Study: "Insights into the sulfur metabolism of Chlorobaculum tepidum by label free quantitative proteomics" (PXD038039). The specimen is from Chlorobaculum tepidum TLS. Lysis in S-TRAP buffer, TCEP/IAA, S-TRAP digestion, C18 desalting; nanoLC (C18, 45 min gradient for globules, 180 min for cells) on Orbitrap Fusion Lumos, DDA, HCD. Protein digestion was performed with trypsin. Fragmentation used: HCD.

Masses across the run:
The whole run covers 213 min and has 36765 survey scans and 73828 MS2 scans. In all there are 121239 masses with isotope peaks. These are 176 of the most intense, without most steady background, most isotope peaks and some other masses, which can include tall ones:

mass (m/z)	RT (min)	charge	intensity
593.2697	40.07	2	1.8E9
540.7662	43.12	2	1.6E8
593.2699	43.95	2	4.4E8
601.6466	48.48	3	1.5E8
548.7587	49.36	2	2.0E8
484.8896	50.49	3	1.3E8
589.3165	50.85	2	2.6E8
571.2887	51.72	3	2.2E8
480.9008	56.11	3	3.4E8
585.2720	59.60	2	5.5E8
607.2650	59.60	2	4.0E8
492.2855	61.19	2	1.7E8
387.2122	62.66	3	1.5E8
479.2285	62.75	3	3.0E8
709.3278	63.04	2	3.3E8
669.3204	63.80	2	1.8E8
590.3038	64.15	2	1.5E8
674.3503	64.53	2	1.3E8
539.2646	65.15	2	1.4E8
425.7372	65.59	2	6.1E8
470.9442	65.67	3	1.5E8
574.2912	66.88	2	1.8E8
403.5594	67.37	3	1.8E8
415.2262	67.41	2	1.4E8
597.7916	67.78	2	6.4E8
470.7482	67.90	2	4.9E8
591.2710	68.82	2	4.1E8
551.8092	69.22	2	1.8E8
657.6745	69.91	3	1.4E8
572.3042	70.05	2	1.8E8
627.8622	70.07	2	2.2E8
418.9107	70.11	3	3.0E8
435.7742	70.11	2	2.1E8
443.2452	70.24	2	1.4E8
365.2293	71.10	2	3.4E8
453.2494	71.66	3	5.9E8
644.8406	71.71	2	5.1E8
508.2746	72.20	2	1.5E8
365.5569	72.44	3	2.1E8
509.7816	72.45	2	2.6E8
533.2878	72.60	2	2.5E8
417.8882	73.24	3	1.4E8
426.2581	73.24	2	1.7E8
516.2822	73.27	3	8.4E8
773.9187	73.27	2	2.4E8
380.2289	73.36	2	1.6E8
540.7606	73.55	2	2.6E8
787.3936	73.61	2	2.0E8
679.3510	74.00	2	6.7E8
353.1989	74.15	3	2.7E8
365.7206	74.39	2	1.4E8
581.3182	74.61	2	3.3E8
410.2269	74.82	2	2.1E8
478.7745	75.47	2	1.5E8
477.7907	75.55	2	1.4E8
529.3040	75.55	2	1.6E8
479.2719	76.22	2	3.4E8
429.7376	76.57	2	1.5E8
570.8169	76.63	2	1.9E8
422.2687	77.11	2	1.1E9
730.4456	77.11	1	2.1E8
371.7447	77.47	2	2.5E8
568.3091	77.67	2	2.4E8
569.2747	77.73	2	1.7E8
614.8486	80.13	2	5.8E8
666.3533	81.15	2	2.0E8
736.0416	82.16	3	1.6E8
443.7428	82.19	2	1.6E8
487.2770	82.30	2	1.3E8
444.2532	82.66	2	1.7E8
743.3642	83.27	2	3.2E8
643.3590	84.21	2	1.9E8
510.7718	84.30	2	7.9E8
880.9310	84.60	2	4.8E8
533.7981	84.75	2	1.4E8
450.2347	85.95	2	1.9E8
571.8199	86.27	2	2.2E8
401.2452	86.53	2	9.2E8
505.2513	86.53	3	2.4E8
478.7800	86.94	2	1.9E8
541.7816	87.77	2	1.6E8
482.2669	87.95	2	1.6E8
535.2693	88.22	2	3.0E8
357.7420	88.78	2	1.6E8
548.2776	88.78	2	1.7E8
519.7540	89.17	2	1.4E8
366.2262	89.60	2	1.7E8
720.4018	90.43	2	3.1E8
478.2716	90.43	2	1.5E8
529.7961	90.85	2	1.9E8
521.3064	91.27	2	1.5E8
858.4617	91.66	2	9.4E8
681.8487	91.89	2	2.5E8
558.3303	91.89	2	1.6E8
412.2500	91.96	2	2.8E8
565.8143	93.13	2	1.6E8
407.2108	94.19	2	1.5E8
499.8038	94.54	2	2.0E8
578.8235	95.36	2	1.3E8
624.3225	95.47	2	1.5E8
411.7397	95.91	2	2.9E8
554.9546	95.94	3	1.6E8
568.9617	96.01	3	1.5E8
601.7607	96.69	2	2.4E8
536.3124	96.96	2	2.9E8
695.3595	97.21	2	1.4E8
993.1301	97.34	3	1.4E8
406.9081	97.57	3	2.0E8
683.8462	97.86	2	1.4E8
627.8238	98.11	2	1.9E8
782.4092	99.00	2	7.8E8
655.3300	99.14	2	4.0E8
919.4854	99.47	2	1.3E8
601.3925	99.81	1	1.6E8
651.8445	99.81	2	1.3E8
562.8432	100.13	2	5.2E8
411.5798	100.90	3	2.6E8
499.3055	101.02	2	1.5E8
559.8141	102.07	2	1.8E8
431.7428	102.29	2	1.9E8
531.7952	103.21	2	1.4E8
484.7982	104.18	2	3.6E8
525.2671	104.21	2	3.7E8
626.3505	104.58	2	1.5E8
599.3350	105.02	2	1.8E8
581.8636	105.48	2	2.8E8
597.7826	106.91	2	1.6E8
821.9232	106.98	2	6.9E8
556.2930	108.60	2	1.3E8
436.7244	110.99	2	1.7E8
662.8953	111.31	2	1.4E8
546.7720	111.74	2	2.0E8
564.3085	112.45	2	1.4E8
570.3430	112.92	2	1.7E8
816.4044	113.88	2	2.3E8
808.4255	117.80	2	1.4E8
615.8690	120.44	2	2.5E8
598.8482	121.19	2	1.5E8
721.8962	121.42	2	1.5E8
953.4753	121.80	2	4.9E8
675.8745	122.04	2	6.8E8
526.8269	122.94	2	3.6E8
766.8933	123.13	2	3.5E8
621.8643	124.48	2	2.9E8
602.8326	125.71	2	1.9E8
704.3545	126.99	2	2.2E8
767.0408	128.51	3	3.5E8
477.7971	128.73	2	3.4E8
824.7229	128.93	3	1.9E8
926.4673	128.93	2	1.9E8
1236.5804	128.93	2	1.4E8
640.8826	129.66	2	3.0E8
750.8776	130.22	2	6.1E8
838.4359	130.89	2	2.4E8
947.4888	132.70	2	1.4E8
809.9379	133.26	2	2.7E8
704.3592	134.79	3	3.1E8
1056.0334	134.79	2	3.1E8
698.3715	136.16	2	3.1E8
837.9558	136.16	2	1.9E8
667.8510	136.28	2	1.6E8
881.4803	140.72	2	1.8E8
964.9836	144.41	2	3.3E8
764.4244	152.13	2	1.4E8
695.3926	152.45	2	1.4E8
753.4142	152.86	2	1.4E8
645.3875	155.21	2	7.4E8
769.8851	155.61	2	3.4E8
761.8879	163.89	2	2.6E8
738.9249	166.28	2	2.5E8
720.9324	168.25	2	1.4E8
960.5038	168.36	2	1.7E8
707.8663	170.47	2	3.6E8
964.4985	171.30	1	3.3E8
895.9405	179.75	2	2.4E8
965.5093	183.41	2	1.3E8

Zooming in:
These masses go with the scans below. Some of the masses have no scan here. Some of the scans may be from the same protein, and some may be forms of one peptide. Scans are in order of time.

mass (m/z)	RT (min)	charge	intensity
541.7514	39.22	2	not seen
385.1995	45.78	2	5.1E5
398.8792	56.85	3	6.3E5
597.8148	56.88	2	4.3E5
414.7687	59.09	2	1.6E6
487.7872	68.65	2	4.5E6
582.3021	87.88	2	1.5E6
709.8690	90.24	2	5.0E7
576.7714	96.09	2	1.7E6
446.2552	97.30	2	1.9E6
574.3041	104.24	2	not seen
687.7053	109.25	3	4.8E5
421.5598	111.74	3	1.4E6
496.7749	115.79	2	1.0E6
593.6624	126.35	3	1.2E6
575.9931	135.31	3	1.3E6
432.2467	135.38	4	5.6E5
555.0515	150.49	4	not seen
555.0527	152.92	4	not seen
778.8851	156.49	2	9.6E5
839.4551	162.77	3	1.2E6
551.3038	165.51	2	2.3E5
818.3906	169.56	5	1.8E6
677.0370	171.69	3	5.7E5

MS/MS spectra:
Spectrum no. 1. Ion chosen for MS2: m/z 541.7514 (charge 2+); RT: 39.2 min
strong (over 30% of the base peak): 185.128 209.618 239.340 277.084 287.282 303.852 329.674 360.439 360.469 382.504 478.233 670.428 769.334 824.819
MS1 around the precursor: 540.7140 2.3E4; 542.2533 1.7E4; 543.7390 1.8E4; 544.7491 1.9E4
Ions assigned:
b2	185.128
y7	769.334
Top hit: ALESAM[Oxidation]AM[Oxidation]AR
Match confidence: 40%
Protein: Dihydropteroate synthase (folP, Q8KBS7), if the peptide is right

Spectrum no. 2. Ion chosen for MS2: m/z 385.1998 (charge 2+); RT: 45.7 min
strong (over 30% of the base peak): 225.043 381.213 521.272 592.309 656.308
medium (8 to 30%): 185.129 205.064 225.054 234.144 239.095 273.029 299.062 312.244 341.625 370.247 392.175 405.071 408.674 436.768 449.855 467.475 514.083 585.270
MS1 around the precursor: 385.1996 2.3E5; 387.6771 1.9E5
Ions assigned:
b2	185.129
y2	234.144
y3	381.213
y5-CH4SO	521.272
y5	585.270
y6-CH4SO	592.309
y6	656.308
Top hit: IAGM[Oxidation]FSK
Match confidence: 99%
Protein: Demethylmenaquinone methyltransferase (menG, Q8KF69)

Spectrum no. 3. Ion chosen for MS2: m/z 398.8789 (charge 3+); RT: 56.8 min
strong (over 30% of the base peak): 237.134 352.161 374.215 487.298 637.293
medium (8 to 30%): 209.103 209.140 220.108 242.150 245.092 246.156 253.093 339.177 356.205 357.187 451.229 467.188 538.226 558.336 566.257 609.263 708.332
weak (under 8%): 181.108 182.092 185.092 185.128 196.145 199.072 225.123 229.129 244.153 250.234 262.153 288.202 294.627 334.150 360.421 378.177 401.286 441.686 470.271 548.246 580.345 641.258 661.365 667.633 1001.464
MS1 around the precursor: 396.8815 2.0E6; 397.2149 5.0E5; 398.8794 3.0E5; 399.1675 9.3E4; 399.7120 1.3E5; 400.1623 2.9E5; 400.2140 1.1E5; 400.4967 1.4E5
Ions assigned:
internal AI	185.128
a2	209.140
y2-NH3	229.129
b2	237.134
internal IQ	242.150
y4++	244.153
y2	246.156
internal HD	253.093
b3-H2O	334.150
b3	352.161
y3-H2O	356.205
y3-NH3	357.187
y3	374.215
b4	451.229
internal HDVD	467.188
y4-NH3	470.271
y4	487.298
b5-H2O	548.246
y5	558.336
b5	566.257
b6	637.293
b7	708.332
Top hit: VHDVDAAIQAR
Match confidence: 99%
Protein: Dihydropteroate synthase (folP, Q8KBS7)

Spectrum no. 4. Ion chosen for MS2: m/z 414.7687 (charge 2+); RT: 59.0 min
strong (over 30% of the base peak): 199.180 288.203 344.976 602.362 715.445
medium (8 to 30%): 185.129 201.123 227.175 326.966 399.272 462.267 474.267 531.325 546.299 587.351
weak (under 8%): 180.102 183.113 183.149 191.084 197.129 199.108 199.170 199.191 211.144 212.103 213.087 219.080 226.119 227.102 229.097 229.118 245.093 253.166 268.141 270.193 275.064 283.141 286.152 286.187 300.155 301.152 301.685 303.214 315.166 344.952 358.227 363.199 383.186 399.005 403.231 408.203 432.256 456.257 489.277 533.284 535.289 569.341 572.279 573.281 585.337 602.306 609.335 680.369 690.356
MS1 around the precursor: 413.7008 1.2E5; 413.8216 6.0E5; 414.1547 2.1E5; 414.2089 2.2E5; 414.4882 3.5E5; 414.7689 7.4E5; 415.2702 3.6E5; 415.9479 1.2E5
Ions assigned:
internal LA	185.129
a2	199.180
internal DI-CO	201.123
b2	227.175
internal DI	229.118
internal IR	270.193
y2-NH3	286.187
internal LAD	300.155
y5++	301.685
y2	303.214
y6++	358.227
y3-NH3	399.272
internal ADIR	456.257
y4	531.325
y5-NH3	585.337
y5	602.362
y6	715.445
Top hit: ILADIRK
Match confidence: 90%
Protein: Porphobilinogen deaminase (hemC, Q8KCJ4)

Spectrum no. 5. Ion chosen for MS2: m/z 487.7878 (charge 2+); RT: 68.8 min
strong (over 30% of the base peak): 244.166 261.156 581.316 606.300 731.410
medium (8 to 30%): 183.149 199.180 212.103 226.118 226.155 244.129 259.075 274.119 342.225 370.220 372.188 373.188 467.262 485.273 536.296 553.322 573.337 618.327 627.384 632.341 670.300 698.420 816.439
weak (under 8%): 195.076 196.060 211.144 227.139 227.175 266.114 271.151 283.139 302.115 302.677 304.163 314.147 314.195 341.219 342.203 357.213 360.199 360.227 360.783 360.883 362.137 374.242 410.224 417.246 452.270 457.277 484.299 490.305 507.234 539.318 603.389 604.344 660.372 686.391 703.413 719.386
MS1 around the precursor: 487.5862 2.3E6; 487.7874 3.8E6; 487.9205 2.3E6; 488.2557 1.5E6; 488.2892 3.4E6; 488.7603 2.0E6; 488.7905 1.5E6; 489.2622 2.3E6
Ions assigned:
y2-H2O	226.155
y2-NH3	227.139
y2	244.166
internal DKI	357.213
internal IFV	360.227
b4	372.188
y8++	452.270
a5	457.277
b5-H2O	467.262
b5	485.273
y4	490.305
y5	603.389
a6	604.344
b6	632.341
a7	703.413
b7	731.410
Top hit: AGDKIFVPK
Match confidence: 99%
Protein: Large ribosomal subunit protein bL21 (rplU, Q8KCB8)
Probably co-isolated: RNVPNPIYM[Oxidation]QGR, charge 3, m/z 487.58; its peaks: b2 271.151, y3 360.199, b3 370.220, y4 507.234, b5 581.316, y5 670.300

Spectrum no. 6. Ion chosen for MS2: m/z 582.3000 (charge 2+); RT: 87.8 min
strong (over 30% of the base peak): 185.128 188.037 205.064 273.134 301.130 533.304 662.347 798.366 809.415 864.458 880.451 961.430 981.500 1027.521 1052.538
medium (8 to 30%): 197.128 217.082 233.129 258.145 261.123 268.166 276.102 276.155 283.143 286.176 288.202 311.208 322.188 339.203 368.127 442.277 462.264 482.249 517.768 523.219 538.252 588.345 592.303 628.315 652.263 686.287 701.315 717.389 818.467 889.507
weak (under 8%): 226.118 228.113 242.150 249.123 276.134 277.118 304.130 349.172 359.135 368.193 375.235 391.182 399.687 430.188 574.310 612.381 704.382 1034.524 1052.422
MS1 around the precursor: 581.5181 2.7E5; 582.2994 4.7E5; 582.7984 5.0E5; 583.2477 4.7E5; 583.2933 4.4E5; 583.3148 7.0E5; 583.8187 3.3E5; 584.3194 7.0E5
Ions assigned:
b2	276.102
y3	349.172
y4	462.264
y6	704.382
Top hit: M[Oxidation]QALIEISDK
Match confidence: 90%
Protein: Large ribosomal subunit protein bL21 (rplU, Q8KCB8)
Probably co-isolated: GM[Oxidation]YPYFDEK, charge 2, m/z 583.25; its peaks: b2 205.064, y2 276.155, b3 368.127, y3 391.182, y4 538.252, y5 701.315, y6 798.366, y7 961.430

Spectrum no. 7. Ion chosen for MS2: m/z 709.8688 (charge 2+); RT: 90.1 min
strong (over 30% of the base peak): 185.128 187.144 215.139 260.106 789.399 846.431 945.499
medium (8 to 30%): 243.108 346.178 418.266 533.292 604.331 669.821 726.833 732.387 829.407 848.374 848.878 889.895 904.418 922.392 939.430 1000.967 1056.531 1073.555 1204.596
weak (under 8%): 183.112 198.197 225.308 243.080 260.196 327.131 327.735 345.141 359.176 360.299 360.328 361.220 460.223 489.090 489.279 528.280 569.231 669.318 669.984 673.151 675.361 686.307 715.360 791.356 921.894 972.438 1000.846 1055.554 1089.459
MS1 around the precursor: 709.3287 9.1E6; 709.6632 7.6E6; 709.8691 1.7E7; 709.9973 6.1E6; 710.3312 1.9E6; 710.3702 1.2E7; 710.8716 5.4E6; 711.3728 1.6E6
Ions assigned:
internal AL	185.128
a2	187.144
b2	215.139
internal NQ	243.108
internal MQ	260.106
y2	260.196
internal ADSA	345.141
b3	346.178
internal MQV	359.176
y4	418.266
y10-H2O++	528.280
y5	533.292
y6	604.331
y7-NH3	715.360
y7	732.387
y8-NH3	829.407
y8	846.431
y9	945.499
y10-H2O	1055.554
y10-NH3	1056.531
y10	1073.555
y11	1204.596
Top hit: TLMQVNQADSALK
Match confidence: 99%
Protein: Large ribosomal subunit protein bL21 (rplU, Q8KCB8)

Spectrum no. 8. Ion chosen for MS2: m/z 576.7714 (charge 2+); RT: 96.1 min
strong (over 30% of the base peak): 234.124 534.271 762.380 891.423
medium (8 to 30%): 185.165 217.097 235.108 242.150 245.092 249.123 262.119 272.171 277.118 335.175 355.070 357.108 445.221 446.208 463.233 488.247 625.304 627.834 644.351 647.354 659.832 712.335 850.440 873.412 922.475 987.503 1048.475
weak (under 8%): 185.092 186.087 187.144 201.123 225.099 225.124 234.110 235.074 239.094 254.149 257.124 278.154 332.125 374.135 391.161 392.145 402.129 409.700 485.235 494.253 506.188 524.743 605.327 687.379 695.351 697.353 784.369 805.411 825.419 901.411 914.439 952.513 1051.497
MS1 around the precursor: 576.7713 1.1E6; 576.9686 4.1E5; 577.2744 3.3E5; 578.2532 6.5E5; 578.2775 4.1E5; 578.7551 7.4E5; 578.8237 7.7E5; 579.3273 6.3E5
Ions assigned:
internal QG	186.087
a2	234.124
b2-NH3	245.092
internal FE-CO	249.123
internal AQG	257.124
b2	262.119
internal FE	277.118
y2	278.154
y3	335.175
b3-NH3	374.135
b3	391.161
internal FED	392.145
y4-H2O	445.221
y4	463.233
b4	506.188
y5	534.271
y6	647.354
y7	762.380
y8-H2O	873.412
y8	891.423
Top hit: NFEDLAQGMK
Match confidence: 99%
Protein: Demethylmenaquinone methyltransferase (menG, Q8KF69)

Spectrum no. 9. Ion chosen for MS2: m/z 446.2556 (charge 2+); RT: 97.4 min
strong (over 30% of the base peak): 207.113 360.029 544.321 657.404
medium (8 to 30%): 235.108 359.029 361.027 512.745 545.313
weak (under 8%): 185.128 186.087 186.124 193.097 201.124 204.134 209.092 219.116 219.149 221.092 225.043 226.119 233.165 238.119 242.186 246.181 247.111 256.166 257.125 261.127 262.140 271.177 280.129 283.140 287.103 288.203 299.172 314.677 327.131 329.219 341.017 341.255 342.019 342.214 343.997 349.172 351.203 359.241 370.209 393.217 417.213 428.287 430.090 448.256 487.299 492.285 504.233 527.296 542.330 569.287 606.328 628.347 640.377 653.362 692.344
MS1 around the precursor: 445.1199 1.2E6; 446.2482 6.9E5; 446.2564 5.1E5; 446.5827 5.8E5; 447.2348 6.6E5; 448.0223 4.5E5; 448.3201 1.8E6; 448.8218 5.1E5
Ions assigned:
internal AI	185.128
internal GQ	186.087
a2	207.113
b2	235.108
internal GQA	257.125
y2-NH3	271.177
y2	288.203
internal LGQ	299.172
y3-NH3	342.214
y3	359.241
internal LGQA	370.209
y4	487.299
y5-NH3	527.296
y5	544.321
y6-NH3	640.377
y6	657.404
Top hit: SFLGQAIR
Match confidence: 99%
Protein: Dihydropteroate synthase (folP, Q8KBS7)
Probably co-isolated: LKVFDQNVM[Oxidation]VK, charge 3, m/z 446.25; its peaks: b2 242.186, y2 246.181, b3 341.255, y3 393.217, y4 492.285, y5 606.328

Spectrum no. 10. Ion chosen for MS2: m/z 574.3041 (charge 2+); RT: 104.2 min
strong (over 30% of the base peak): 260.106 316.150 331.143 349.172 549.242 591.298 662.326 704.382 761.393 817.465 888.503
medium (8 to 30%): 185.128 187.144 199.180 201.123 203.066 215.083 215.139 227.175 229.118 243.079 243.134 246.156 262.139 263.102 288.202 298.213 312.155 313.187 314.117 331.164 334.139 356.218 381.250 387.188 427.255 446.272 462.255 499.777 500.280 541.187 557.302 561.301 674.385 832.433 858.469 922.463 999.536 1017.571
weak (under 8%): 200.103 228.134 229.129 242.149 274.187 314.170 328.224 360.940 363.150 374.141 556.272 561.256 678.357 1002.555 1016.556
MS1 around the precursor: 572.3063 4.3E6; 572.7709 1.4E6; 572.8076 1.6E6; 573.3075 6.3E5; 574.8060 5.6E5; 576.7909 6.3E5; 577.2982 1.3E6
Against scan 6, this peptide measures about 15.99 Da lighter. Shared peaks include scan 6's y3, y4 and y6. Shifted by that mass: that scan's b2 to 260.106.
Ions assigned:
internal AL	185.128
internal LI-CO	199.180
internal QA	200.103
internal IS	201.123
internal SD	203.066
internal IE-CO	215.139
internal LI	227.175
b2-NH3	243.079
internal IE	243.134
b2	260.106
y2	262.139
internal ALI	298.213
internal QAL	313.187
b3-NH3	314.117
internal ISD	316.150
b3	331.143
y3-H2O	331.164
y3	349.172
internal LIE	356.218
internal ALIE	427.255
y4	462.255
y9-H2O++	499.777
y9-H2O++ iso1	500.280
y5	591.298
y6	704.382
y7	817.465
y8	888.503
y9-NH3	999.536
y9	1016.556
Top hit: MQALIEISDK
Match confidence: 99%
Protein: Large ribosomal subunit protein bL21 (rplU, Q8KCB8)

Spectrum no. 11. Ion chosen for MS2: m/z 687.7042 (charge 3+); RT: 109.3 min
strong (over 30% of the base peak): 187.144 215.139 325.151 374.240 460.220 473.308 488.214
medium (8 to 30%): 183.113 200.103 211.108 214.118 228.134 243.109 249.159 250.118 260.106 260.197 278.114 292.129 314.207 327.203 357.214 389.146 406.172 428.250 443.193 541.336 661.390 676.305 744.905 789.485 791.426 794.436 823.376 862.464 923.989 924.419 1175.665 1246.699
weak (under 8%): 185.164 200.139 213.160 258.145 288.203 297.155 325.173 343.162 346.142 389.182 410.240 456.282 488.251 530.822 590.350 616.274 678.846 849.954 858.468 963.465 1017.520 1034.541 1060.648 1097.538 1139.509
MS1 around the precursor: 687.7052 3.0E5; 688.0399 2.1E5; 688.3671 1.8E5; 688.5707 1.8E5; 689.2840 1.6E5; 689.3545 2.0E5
Compared with scan 7, the neutral mass is about 642.37 Da heavier. Recurring here: that scan's b2 and y2. Moved by the same mass: scan 7's y5 to 1175.665 (y12 here), y6 to 1246.699 (y13 here).
Ions assigned:
a2	187.144
b2	215.139
y2	260.197
y11++	530.822
y6	590.350
y7	661.390
y15++	744.905
y8	789.485
y16++	794.436
y17-NH3++	849.954
y17++	858.468
y18++	923.989
y12	1175.665
y13	1246.699
Top hit: TLMQVNQADSALKAGTATIK
Match confidence: 99%
Protein: Large ribosomal subunit protein bL21 (rplU, Q8KCB8)

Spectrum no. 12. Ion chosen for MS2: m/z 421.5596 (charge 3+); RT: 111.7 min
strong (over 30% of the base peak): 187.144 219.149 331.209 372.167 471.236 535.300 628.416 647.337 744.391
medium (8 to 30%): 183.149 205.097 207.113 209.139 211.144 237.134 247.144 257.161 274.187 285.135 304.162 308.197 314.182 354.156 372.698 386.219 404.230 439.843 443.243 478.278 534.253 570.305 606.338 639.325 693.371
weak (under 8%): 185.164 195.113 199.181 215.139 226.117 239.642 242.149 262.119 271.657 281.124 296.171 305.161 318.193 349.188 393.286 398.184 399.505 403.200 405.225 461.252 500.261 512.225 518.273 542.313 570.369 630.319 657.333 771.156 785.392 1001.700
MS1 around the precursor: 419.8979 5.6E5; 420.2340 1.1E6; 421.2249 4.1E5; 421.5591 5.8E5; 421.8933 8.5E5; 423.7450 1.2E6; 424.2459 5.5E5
Ions assigned:
internal GF	205.097
a2	207.113
internal HV-CO	209.139
internal HV	237.134
y4++	239.642
y2-NH3	257.161
internal GFG	262.119
y2	274.187
internal FH	285.135
y3-NH3	314.182
y3	331.209
b3-H2O	354.156
b3	372.167
a4	443.243
y4-NH3	461.252
b4	471.236
y4	478.278
y5-NH3	518.273
y5	535.300
a5	542.313
b5	570.305
y6	606.338
b6-H2O	639.325
b6	657.333
y7	693.371
b8	785.392
Top hit: SFHVVSAGFGVR
Match confidence: 99%
Protein: Demethylmenaquinone methyltransferase (menG, Q8KF69)

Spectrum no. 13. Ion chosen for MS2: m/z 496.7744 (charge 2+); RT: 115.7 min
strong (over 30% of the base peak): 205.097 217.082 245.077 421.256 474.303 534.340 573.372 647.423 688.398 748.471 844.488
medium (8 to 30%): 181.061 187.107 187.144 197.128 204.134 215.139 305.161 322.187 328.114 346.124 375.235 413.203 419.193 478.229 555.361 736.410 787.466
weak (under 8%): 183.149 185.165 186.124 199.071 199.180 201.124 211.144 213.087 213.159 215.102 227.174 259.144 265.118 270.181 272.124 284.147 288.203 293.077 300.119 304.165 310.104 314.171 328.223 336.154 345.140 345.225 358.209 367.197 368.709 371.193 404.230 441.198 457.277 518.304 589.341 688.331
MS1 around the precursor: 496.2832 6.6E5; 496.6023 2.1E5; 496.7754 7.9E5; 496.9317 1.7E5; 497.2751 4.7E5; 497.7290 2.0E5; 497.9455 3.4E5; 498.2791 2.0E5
Ions assigned:
internal IV-CO	185.165
internal TI-CO	187.144
internal TI-H2O	197.128
internal II-CO	199.180
internal IV	213.159
internal TI	215.139
a2	217.082
internal II	227.174
b2	245.077
y2-NH3	305.161
y2	322.187
b3-H2O	328.114
internal TII	328.223
b3	346.124
y3-NH3	404.230
y3	421.256
b4-H2O	441.198
y4	534.340
y5	647.423
y6	748.471
Top hit: DETIIVFR
Match confidence: 99%
Protein: Large ribosomal subunit protein bL21 (rplU, Q8KCB8)
Probably co-isolated: FGVDVVSIR, charge 2, m/z 496.28; its peaks: b2 205.097, y2 288.203, b3 304.165, y3 375.235, b4 419.193, y4 474.303, y5 573.372, y6 688.398, y7 787.466, y8 844.488

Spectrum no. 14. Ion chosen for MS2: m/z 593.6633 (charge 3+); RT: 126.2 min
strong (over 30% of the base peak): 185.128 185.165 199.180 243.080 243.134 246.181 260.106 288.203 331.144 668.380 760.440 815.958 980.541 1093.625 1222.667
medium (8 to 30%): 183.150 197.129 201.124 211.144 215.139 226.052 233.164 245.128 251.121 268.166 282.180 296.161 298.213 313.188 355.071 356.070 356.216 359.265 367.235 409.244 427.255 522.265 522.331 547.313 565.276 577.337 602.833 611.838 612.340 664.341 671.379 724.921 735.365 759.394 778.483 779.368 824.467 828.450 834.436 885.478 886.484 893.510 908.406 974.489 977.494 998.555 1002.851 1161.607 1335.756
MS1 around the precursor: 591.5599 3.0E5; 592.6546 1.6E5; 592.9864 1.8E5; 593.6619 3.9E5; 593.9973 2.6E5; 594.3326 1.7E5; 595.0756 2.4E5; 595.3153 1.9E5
Compared with scan 10, the neutral mass is about 631.37 Da heavier. Recurring here: that scan's b2 and b3. Shifted by that mass: scan 10's y2 to 893.510 (y7 here), y3 to 980.541 (y8 here), y4 to 1093.625 (y9 here), y5 to 1222.667 (y10 here), y6 to 1335.756 (y11 here).
Ions assigned:
internal AL	185.128
internal IS	201.124
internal IE-CO	215.139
b2-NH3	243.080
internal IE	243.134
y2	246.181
b2	260.106
internal ALI	298.213
internal QAL	313.188
b3	331.144
internal LIE	356.216
y3	359.265
internal ALIE	427.255
y4	522.331
y9++	547.313
y10-H2O++	602.833
y10++	611.838
y10++ iso1	612.340
y11++	668.380
y12++	724.921
y13++	760.440
y6	778.483
y14-NH3++	815.958
y14++	824.467
y7	893.510
y8	980.541
y9	1093.625
y10	1222.667
y11	1335.756
Top hit: MQALIEISDKQYLVK
Match confidence: 99%
Protein: Large ribosomal subunit protein bL21 (rplU, Q8KCB8)

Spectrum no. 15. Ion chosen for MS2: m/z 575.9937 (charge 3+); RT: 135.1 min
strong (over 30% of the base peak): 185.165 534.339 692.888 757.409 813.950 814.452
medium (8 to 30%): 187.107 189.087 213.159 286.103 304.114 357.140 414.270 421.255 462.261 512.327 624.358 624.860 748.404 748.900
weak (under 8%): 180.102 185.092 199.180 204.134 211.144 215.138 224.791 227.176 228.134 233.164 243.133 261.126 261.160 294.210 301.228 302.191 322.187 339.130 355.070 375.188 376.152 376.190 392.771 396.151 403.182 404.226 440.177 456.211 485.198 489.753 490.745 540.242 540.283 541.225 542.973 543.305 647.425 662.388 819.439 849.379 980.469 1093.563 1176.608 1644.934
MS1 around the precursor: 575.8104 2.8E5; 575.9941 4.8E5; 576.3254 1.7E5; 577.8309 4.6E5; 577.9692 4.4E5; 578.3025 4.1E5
Relative to scan 13, this peptide measures about 733.43 Da heavier. Shared peaks include that scan's y2, y3, y4 and y5.
Ions assigned:
a2	185.165
internal II-CO	199.180
b2	213.159
internal TI	215.138
internal II	227.176
internal LE	243.133
y2	322.187
y3-NH3	404.226
y3	421.255
y11+++	462.261
b8++	489.753
y4	534.339
b9++	540.283
y13+++	542.973
y13+++ iso1	543.305
y10++	624.358
y10++ iso1	624.860
y5	647.425
y11++	692.888
y12-H2O++	748.404
y12-NH3++	748.900
y12++	757.409
y13++	813.950
y13++ iso1	814.452
Top hit: VLEHVRDETIIVFR
Match confidence: 99%
Protein: Large ribosomal subunit protein bL21 (rplU, Q8KCB8)

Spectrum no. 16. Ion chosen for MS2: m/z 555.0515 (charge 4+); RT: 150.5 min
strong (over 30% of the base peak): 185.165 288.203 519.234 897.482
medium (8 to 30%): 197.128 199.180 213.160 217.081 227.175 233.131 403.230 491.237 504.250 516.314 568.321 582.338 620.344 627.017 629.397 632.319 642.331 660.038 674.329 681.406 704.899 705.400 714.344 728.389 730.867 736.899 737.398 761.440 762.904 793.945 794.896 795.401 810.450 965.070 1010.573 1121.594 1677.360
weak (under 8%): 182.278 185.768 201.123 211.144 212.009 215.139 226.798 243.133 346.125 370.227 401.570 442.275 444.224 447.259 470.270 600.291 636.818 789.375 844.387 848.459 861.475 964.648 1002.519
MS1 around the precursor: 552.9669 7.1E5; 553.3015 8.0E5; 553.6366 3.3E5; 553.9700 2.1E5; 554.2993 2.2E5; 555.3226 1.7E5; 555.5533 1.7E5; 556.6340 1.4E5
Ions assigned:
y2	288.203
y6-H2O++	370.227
y3	403.230
a4	491.237
y4	516.314
b4	519.234
b5-CH4SO	568.321
y5	629.397
b5	632.319
b11++	674.329
y12-CH4SO++	704.899
y12-CH4SO++ iso1	705.400
b12++	730.867
y12++	736.899
y12++ iso1	737.398
b13++	794.896
b13++ iso1	795.401
Top hit: RM[Oxidation]SQLLSM[Oxidation]RPDLQILDIR
Match confidence: 99%
Protein: Porphobilinogen deaminase (hemC, Q8KCJ4)
Probably co-isolated: VLSEVFLFR, charge 2, m/z 555.32; its peaks: b2 213.160, y4 582.338, y5 681.406, y6 810.450, y7 897.482, y8 1010.573

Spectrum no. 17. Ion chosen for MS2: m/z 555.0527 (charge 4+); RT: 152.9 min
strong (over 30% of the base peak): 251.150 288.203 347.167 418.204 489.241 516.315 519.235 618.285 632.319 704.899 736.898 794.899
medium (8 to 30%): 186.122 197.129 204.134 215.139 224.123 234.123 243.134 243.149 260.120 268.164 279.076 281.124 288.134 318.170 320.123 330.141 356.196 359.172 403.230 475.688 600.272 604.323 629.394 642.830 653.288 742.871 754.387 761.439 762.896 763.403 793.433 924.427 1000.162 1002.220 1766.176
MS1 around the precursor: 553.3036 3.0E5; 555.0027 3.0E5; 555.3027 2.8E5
Same precursor as scan 16, but 2 min later. Recurring here: scan 16's b4, b5, b13++, y2, y3, y4, y5 and y12++.
Ions assigned:
b4++	260.120
y2	288.203
y3	403.230
y4	516.315
b4	519.235
a5	604.323
y5	629.394
b5	632.319
y12-CH4SO++	704.899
y12++	736.898
y13-CH4SO++	761.439
y13++	793.433
b13++	794.899
Top hit: RM[Oxidation]SQLLSM[Oxidation]RPDLQILDIR
Match confidence: 90%
Protein: Porphobilinogen deaminase (hemC, Q8KCJ4)

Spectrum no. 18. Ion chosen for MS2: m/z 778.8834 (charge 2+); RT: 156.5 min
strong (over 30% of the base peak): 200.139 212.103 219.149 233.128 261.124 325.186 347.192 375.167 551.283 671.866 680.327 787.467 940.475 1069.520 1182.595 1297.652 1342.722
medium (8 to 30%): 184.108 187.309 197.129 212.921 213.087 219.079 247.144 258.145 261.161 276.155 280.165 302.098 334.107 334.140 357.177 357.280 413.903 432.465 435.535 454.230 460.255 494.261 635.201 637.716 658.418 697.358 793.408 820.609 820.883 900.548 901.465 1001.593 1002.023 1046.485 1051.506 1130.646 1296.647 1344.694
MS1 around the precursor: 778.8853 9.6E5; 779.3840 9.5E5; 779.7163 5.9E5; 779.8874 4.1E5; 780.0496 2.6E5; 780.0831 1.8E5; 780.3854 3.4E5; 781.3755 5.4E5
Ions assigned:
a2	233.128
y2-H2O	258.145
b2	261.124
y2	276.155
internal PNI	325.186
internal EGF	334.140
y3	347.192
internal NIE	357.177
b3	375.167
internal PNIE	454.230
y4	494.261
y5	551.283
y6	680.327
y12++	697.358
y7	793.408
y8	940.475
b9-NH3	1046.485
y9-H2O	1051.506
y9	1069.520
y10	1182.595
y11	1296.647
Top hit: YPNIEFLEGFAEK
Match confidence: 99%
Protein: Demethylmenaquinone methyltransferase (menG, Q8KF69)
Probably co-isolated: FVDAM[Oxidation]ADDLPDETIEEIIRK, charge 3, m/z 779.38; its peaks: b2 247.144, y6 787.467, y7 900.548, y8 1001.593, y9 1130.646, y11 1342.722

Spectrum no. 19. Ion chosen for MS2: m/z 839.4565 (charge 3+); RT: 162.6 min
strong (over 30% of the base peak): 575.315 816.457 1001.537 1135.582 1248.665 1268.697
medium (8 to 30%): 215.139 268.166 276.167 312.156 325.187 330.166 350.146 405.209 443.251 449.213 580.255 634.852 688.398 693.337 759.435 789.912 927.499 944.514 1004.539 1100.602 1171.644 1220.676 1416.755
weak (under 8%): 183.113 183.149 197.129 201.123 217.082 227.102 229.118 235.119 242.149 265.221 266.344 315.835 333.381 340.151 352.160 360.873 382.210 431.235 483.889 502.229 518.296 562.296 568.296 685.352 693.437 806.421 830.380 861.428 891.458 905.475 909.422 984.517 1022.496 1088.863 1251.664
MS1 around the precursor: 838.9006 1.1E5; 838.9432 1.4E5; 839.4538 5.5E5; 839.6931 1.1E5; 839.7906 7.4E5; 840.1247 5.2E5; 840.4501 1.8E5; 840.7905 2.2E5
Ions assigned:
b2-H2O	183.113
b2	201.123
internal SE	217.082
internal PH	235.119
internal GAL	242.149
internal PAV	268.166
y2	276.167
b3-H2O	312.156
internal PAVG	325.187
b3	330.166
internal PHD	350.146
internal HDV	352.160
y3	405.209
b4	443.251
internal PHDV	449.213
y4	518.296
b10++	568.296
y5	575.315
internal PHDVM	580.255
y13++	634.852
y6	688.398
internal PHDVML	693.337
y7	759.435
y8	816.457
b8	905.475
y9	944.514
y10-NH3	984.517
y10	1001.537
b9	1004.539
y11	1100.602
b10	1135.582
y12	1171.644
a11	1220.676
b11	1248.665
y13-NH3	1251.664
y13	1268.697
b13	1416.755
Top hit: ISEILPHDVMLPAVGQGALGIETR
Match confidence: 99%
Protein: Porphobilinogen deaminase (hemC, Q8KCJ4)

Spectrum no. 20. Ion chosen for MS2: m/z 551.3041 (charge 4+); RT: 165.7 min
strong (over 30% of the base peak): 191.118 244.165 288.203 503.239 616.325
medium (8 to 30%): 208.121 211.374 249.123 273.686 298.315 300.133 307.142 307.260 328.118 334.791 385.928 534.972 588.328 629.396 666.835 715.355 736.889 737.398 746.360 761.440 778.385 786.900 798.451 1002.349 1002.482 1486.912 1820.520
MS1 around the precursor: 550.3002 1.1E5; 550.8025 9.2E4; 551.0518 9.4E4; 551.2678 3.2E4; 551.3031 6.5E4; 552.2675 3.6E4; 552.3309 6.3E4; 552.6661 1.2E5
Ions assigned:
y2	288.203
b4	503.239
a5	588.328
b5	616.325
y5	629.396
b13-NH3++	778.385
b13++	786.900
Top hit: RMSQLLSM[Oxidation]RPDLQILDIR with an M+1 precursor
Match confidence: 90%
Protein: Porphobilinogen deaminase (hemC, Q8KCJ4)

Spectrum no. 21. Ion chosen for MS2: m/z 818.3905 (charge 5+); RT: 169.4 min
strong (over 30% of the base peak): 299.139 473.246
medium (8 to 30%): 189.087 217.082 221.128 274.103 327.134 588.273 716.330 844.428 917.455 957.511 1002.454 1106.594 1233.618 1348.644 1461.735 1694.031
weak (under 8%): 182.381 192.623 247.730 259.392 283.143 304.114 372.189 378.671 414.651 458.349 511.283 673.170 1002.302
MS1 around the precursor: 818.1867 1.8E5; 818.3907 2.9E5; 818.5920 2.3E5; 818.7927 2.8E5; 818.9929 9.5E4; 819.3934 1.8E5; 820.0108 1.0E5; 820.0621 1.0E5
Ions assigned: no assignments
Top hit: unassigned
Part of the spectrum fits: YYFTSESVSEGHPDKVADQISDAVLDEFIKQDPNSR, charge 5, m/z 818.19; its peaks: b2 327.134, y4 473.246, y5 588.273, y6 716.330, y7 844.428, y8 957.511, y10 1233.618, y11 1348.644, y12 1461.735

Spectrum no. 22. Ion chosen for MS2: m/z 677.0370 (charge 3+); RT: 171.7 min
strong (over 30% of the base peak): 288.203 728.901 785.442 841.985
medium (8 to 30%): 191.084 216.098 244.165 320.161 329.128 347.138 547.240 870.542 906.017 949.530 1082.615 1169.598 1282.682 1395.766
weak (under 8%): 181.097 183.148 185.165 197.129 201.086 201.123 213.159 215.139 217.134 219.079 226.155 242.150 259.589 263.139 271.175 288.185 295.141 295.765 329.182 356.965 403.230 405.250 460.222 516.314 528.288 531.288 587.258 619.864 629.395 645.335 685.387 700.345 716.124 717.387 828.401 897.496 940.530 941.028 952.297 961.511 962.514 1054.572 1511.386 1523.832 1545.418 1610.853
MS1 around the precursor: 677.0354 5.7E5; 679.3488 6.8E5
Compared with scan 16, the neutral mass is about 188.09 Da lighter. Recurring here: that scan's y2, y3, y4 and y5.
Ions assigned:
a2	191.084
internal LS	201.123
internal SQ	216.098
b2	219.079
internal QL	242.150
y2-NH3	271.175
y2	288.203
b3-H2O	329.128
internal SQL	329.182
b3	347.138
y3	403.230
b4	460.222
y4	516.314
y10++	619.864
y5	629.395
y11++	685.387
y12++	728.901
y13++	785.442
y14++	841.985
y7	870.542
y15-NH3++	897.496
y15++	906.017
y16-H2O++	940.530
y16-H2O++ iso1	941.028
y16++	949.530
y9	1082.615
Top hit: MSQLLSMRPDLQILDIR
Match confidence: 99%
Protein: Porphobilinogen deaminase (hemC, Q8KCJ4)

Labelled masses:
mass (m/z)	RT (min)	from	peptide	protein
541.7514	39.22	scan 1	ALESAM[Oxidation]AM[Oxidation]AR (only a guess)	folP, if the peptide is right
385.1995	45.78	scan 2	IAGM[Oxidation]FSK	menG
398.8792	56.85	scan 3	VHDVDAAIQAR	folP
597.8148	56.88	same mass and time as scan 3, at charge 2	VHDVDAAIQAR	folP
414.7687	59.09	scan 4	ILADIRK	hemC
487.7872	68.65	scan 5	AGDKIFVPK	rplU
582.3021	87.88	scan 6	M[Oxidation]QALIEISDK	rplU
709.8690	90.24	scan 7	TLMQVNQADSALK	rplU
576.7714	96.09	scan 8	NFEDLAQGMK	menG
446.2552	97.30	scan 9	SFLGQAIR	folP
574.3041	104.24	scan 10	MQALIEISDK	rplU
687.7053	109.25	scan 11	TLMQVNQADSALKAGTATIK	rplU
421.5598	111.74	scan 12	SFHVVSAGFGVR	menG
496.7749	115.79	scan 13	DETIIVFR	rplU
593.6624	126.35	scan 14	MQALIEISDKQYLVK	rplU
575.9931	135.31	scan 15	VLEHVRDETIIVFR	rplU
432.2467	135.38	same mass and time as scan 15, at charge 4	VLEHVRDETIIVFR	rplU
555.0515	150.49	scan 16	RM[Oxidation]SQLLSM[Oxidation]RPDLQILDIR	hemC
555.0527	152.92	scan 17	RM[Oxidation]SQLLSM[Oxidation]RPDLQILDIR	hemC
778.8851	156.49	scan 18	YPNIEFLEGFAEK	menG
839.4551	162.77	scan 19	ISEILPHDVMLPAVGQGALGIETR	hemC
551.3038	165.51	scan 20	RMSQLLSM[Oxidation]RPDLQILDIR with an M+1 precursor	hemC
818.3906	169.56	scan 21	unlabelled	-
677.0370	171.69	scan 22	MSQLLSMRPDLQILDIR	hemC

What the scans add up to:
- Scans 2, 8, 12 and 18: 4 peptides of Demethylmenaquinone methyltransferase (menG, Q8KF69). These scans cover residues 106-118, 125-146 and 186-192 of its 242 residues.
- Scans 3 and 9: 2 peptides of Dihydropteroate synthase (folP, Q8KBS7). These scans cover residues 243-250 and 283-293 of its 304 residues. Scan 1 may belong here too.
- Scans 4, 16, 17, 19, 20 and 22: 4 peptides of Porphobilinogen deaminase (hemC, Q8KCJ4). These scans cover residues 131-148, 182-205 and 304-310 of its 312 residues.
- Scans 5, 6, 7, 10, 11, 13, 14 and 15: 7 peptides of Large ribosomal subunit protein bL21 (rplU, Q8KCB8). These scans cover residues 1-24 and 37-70 of its 95 residues.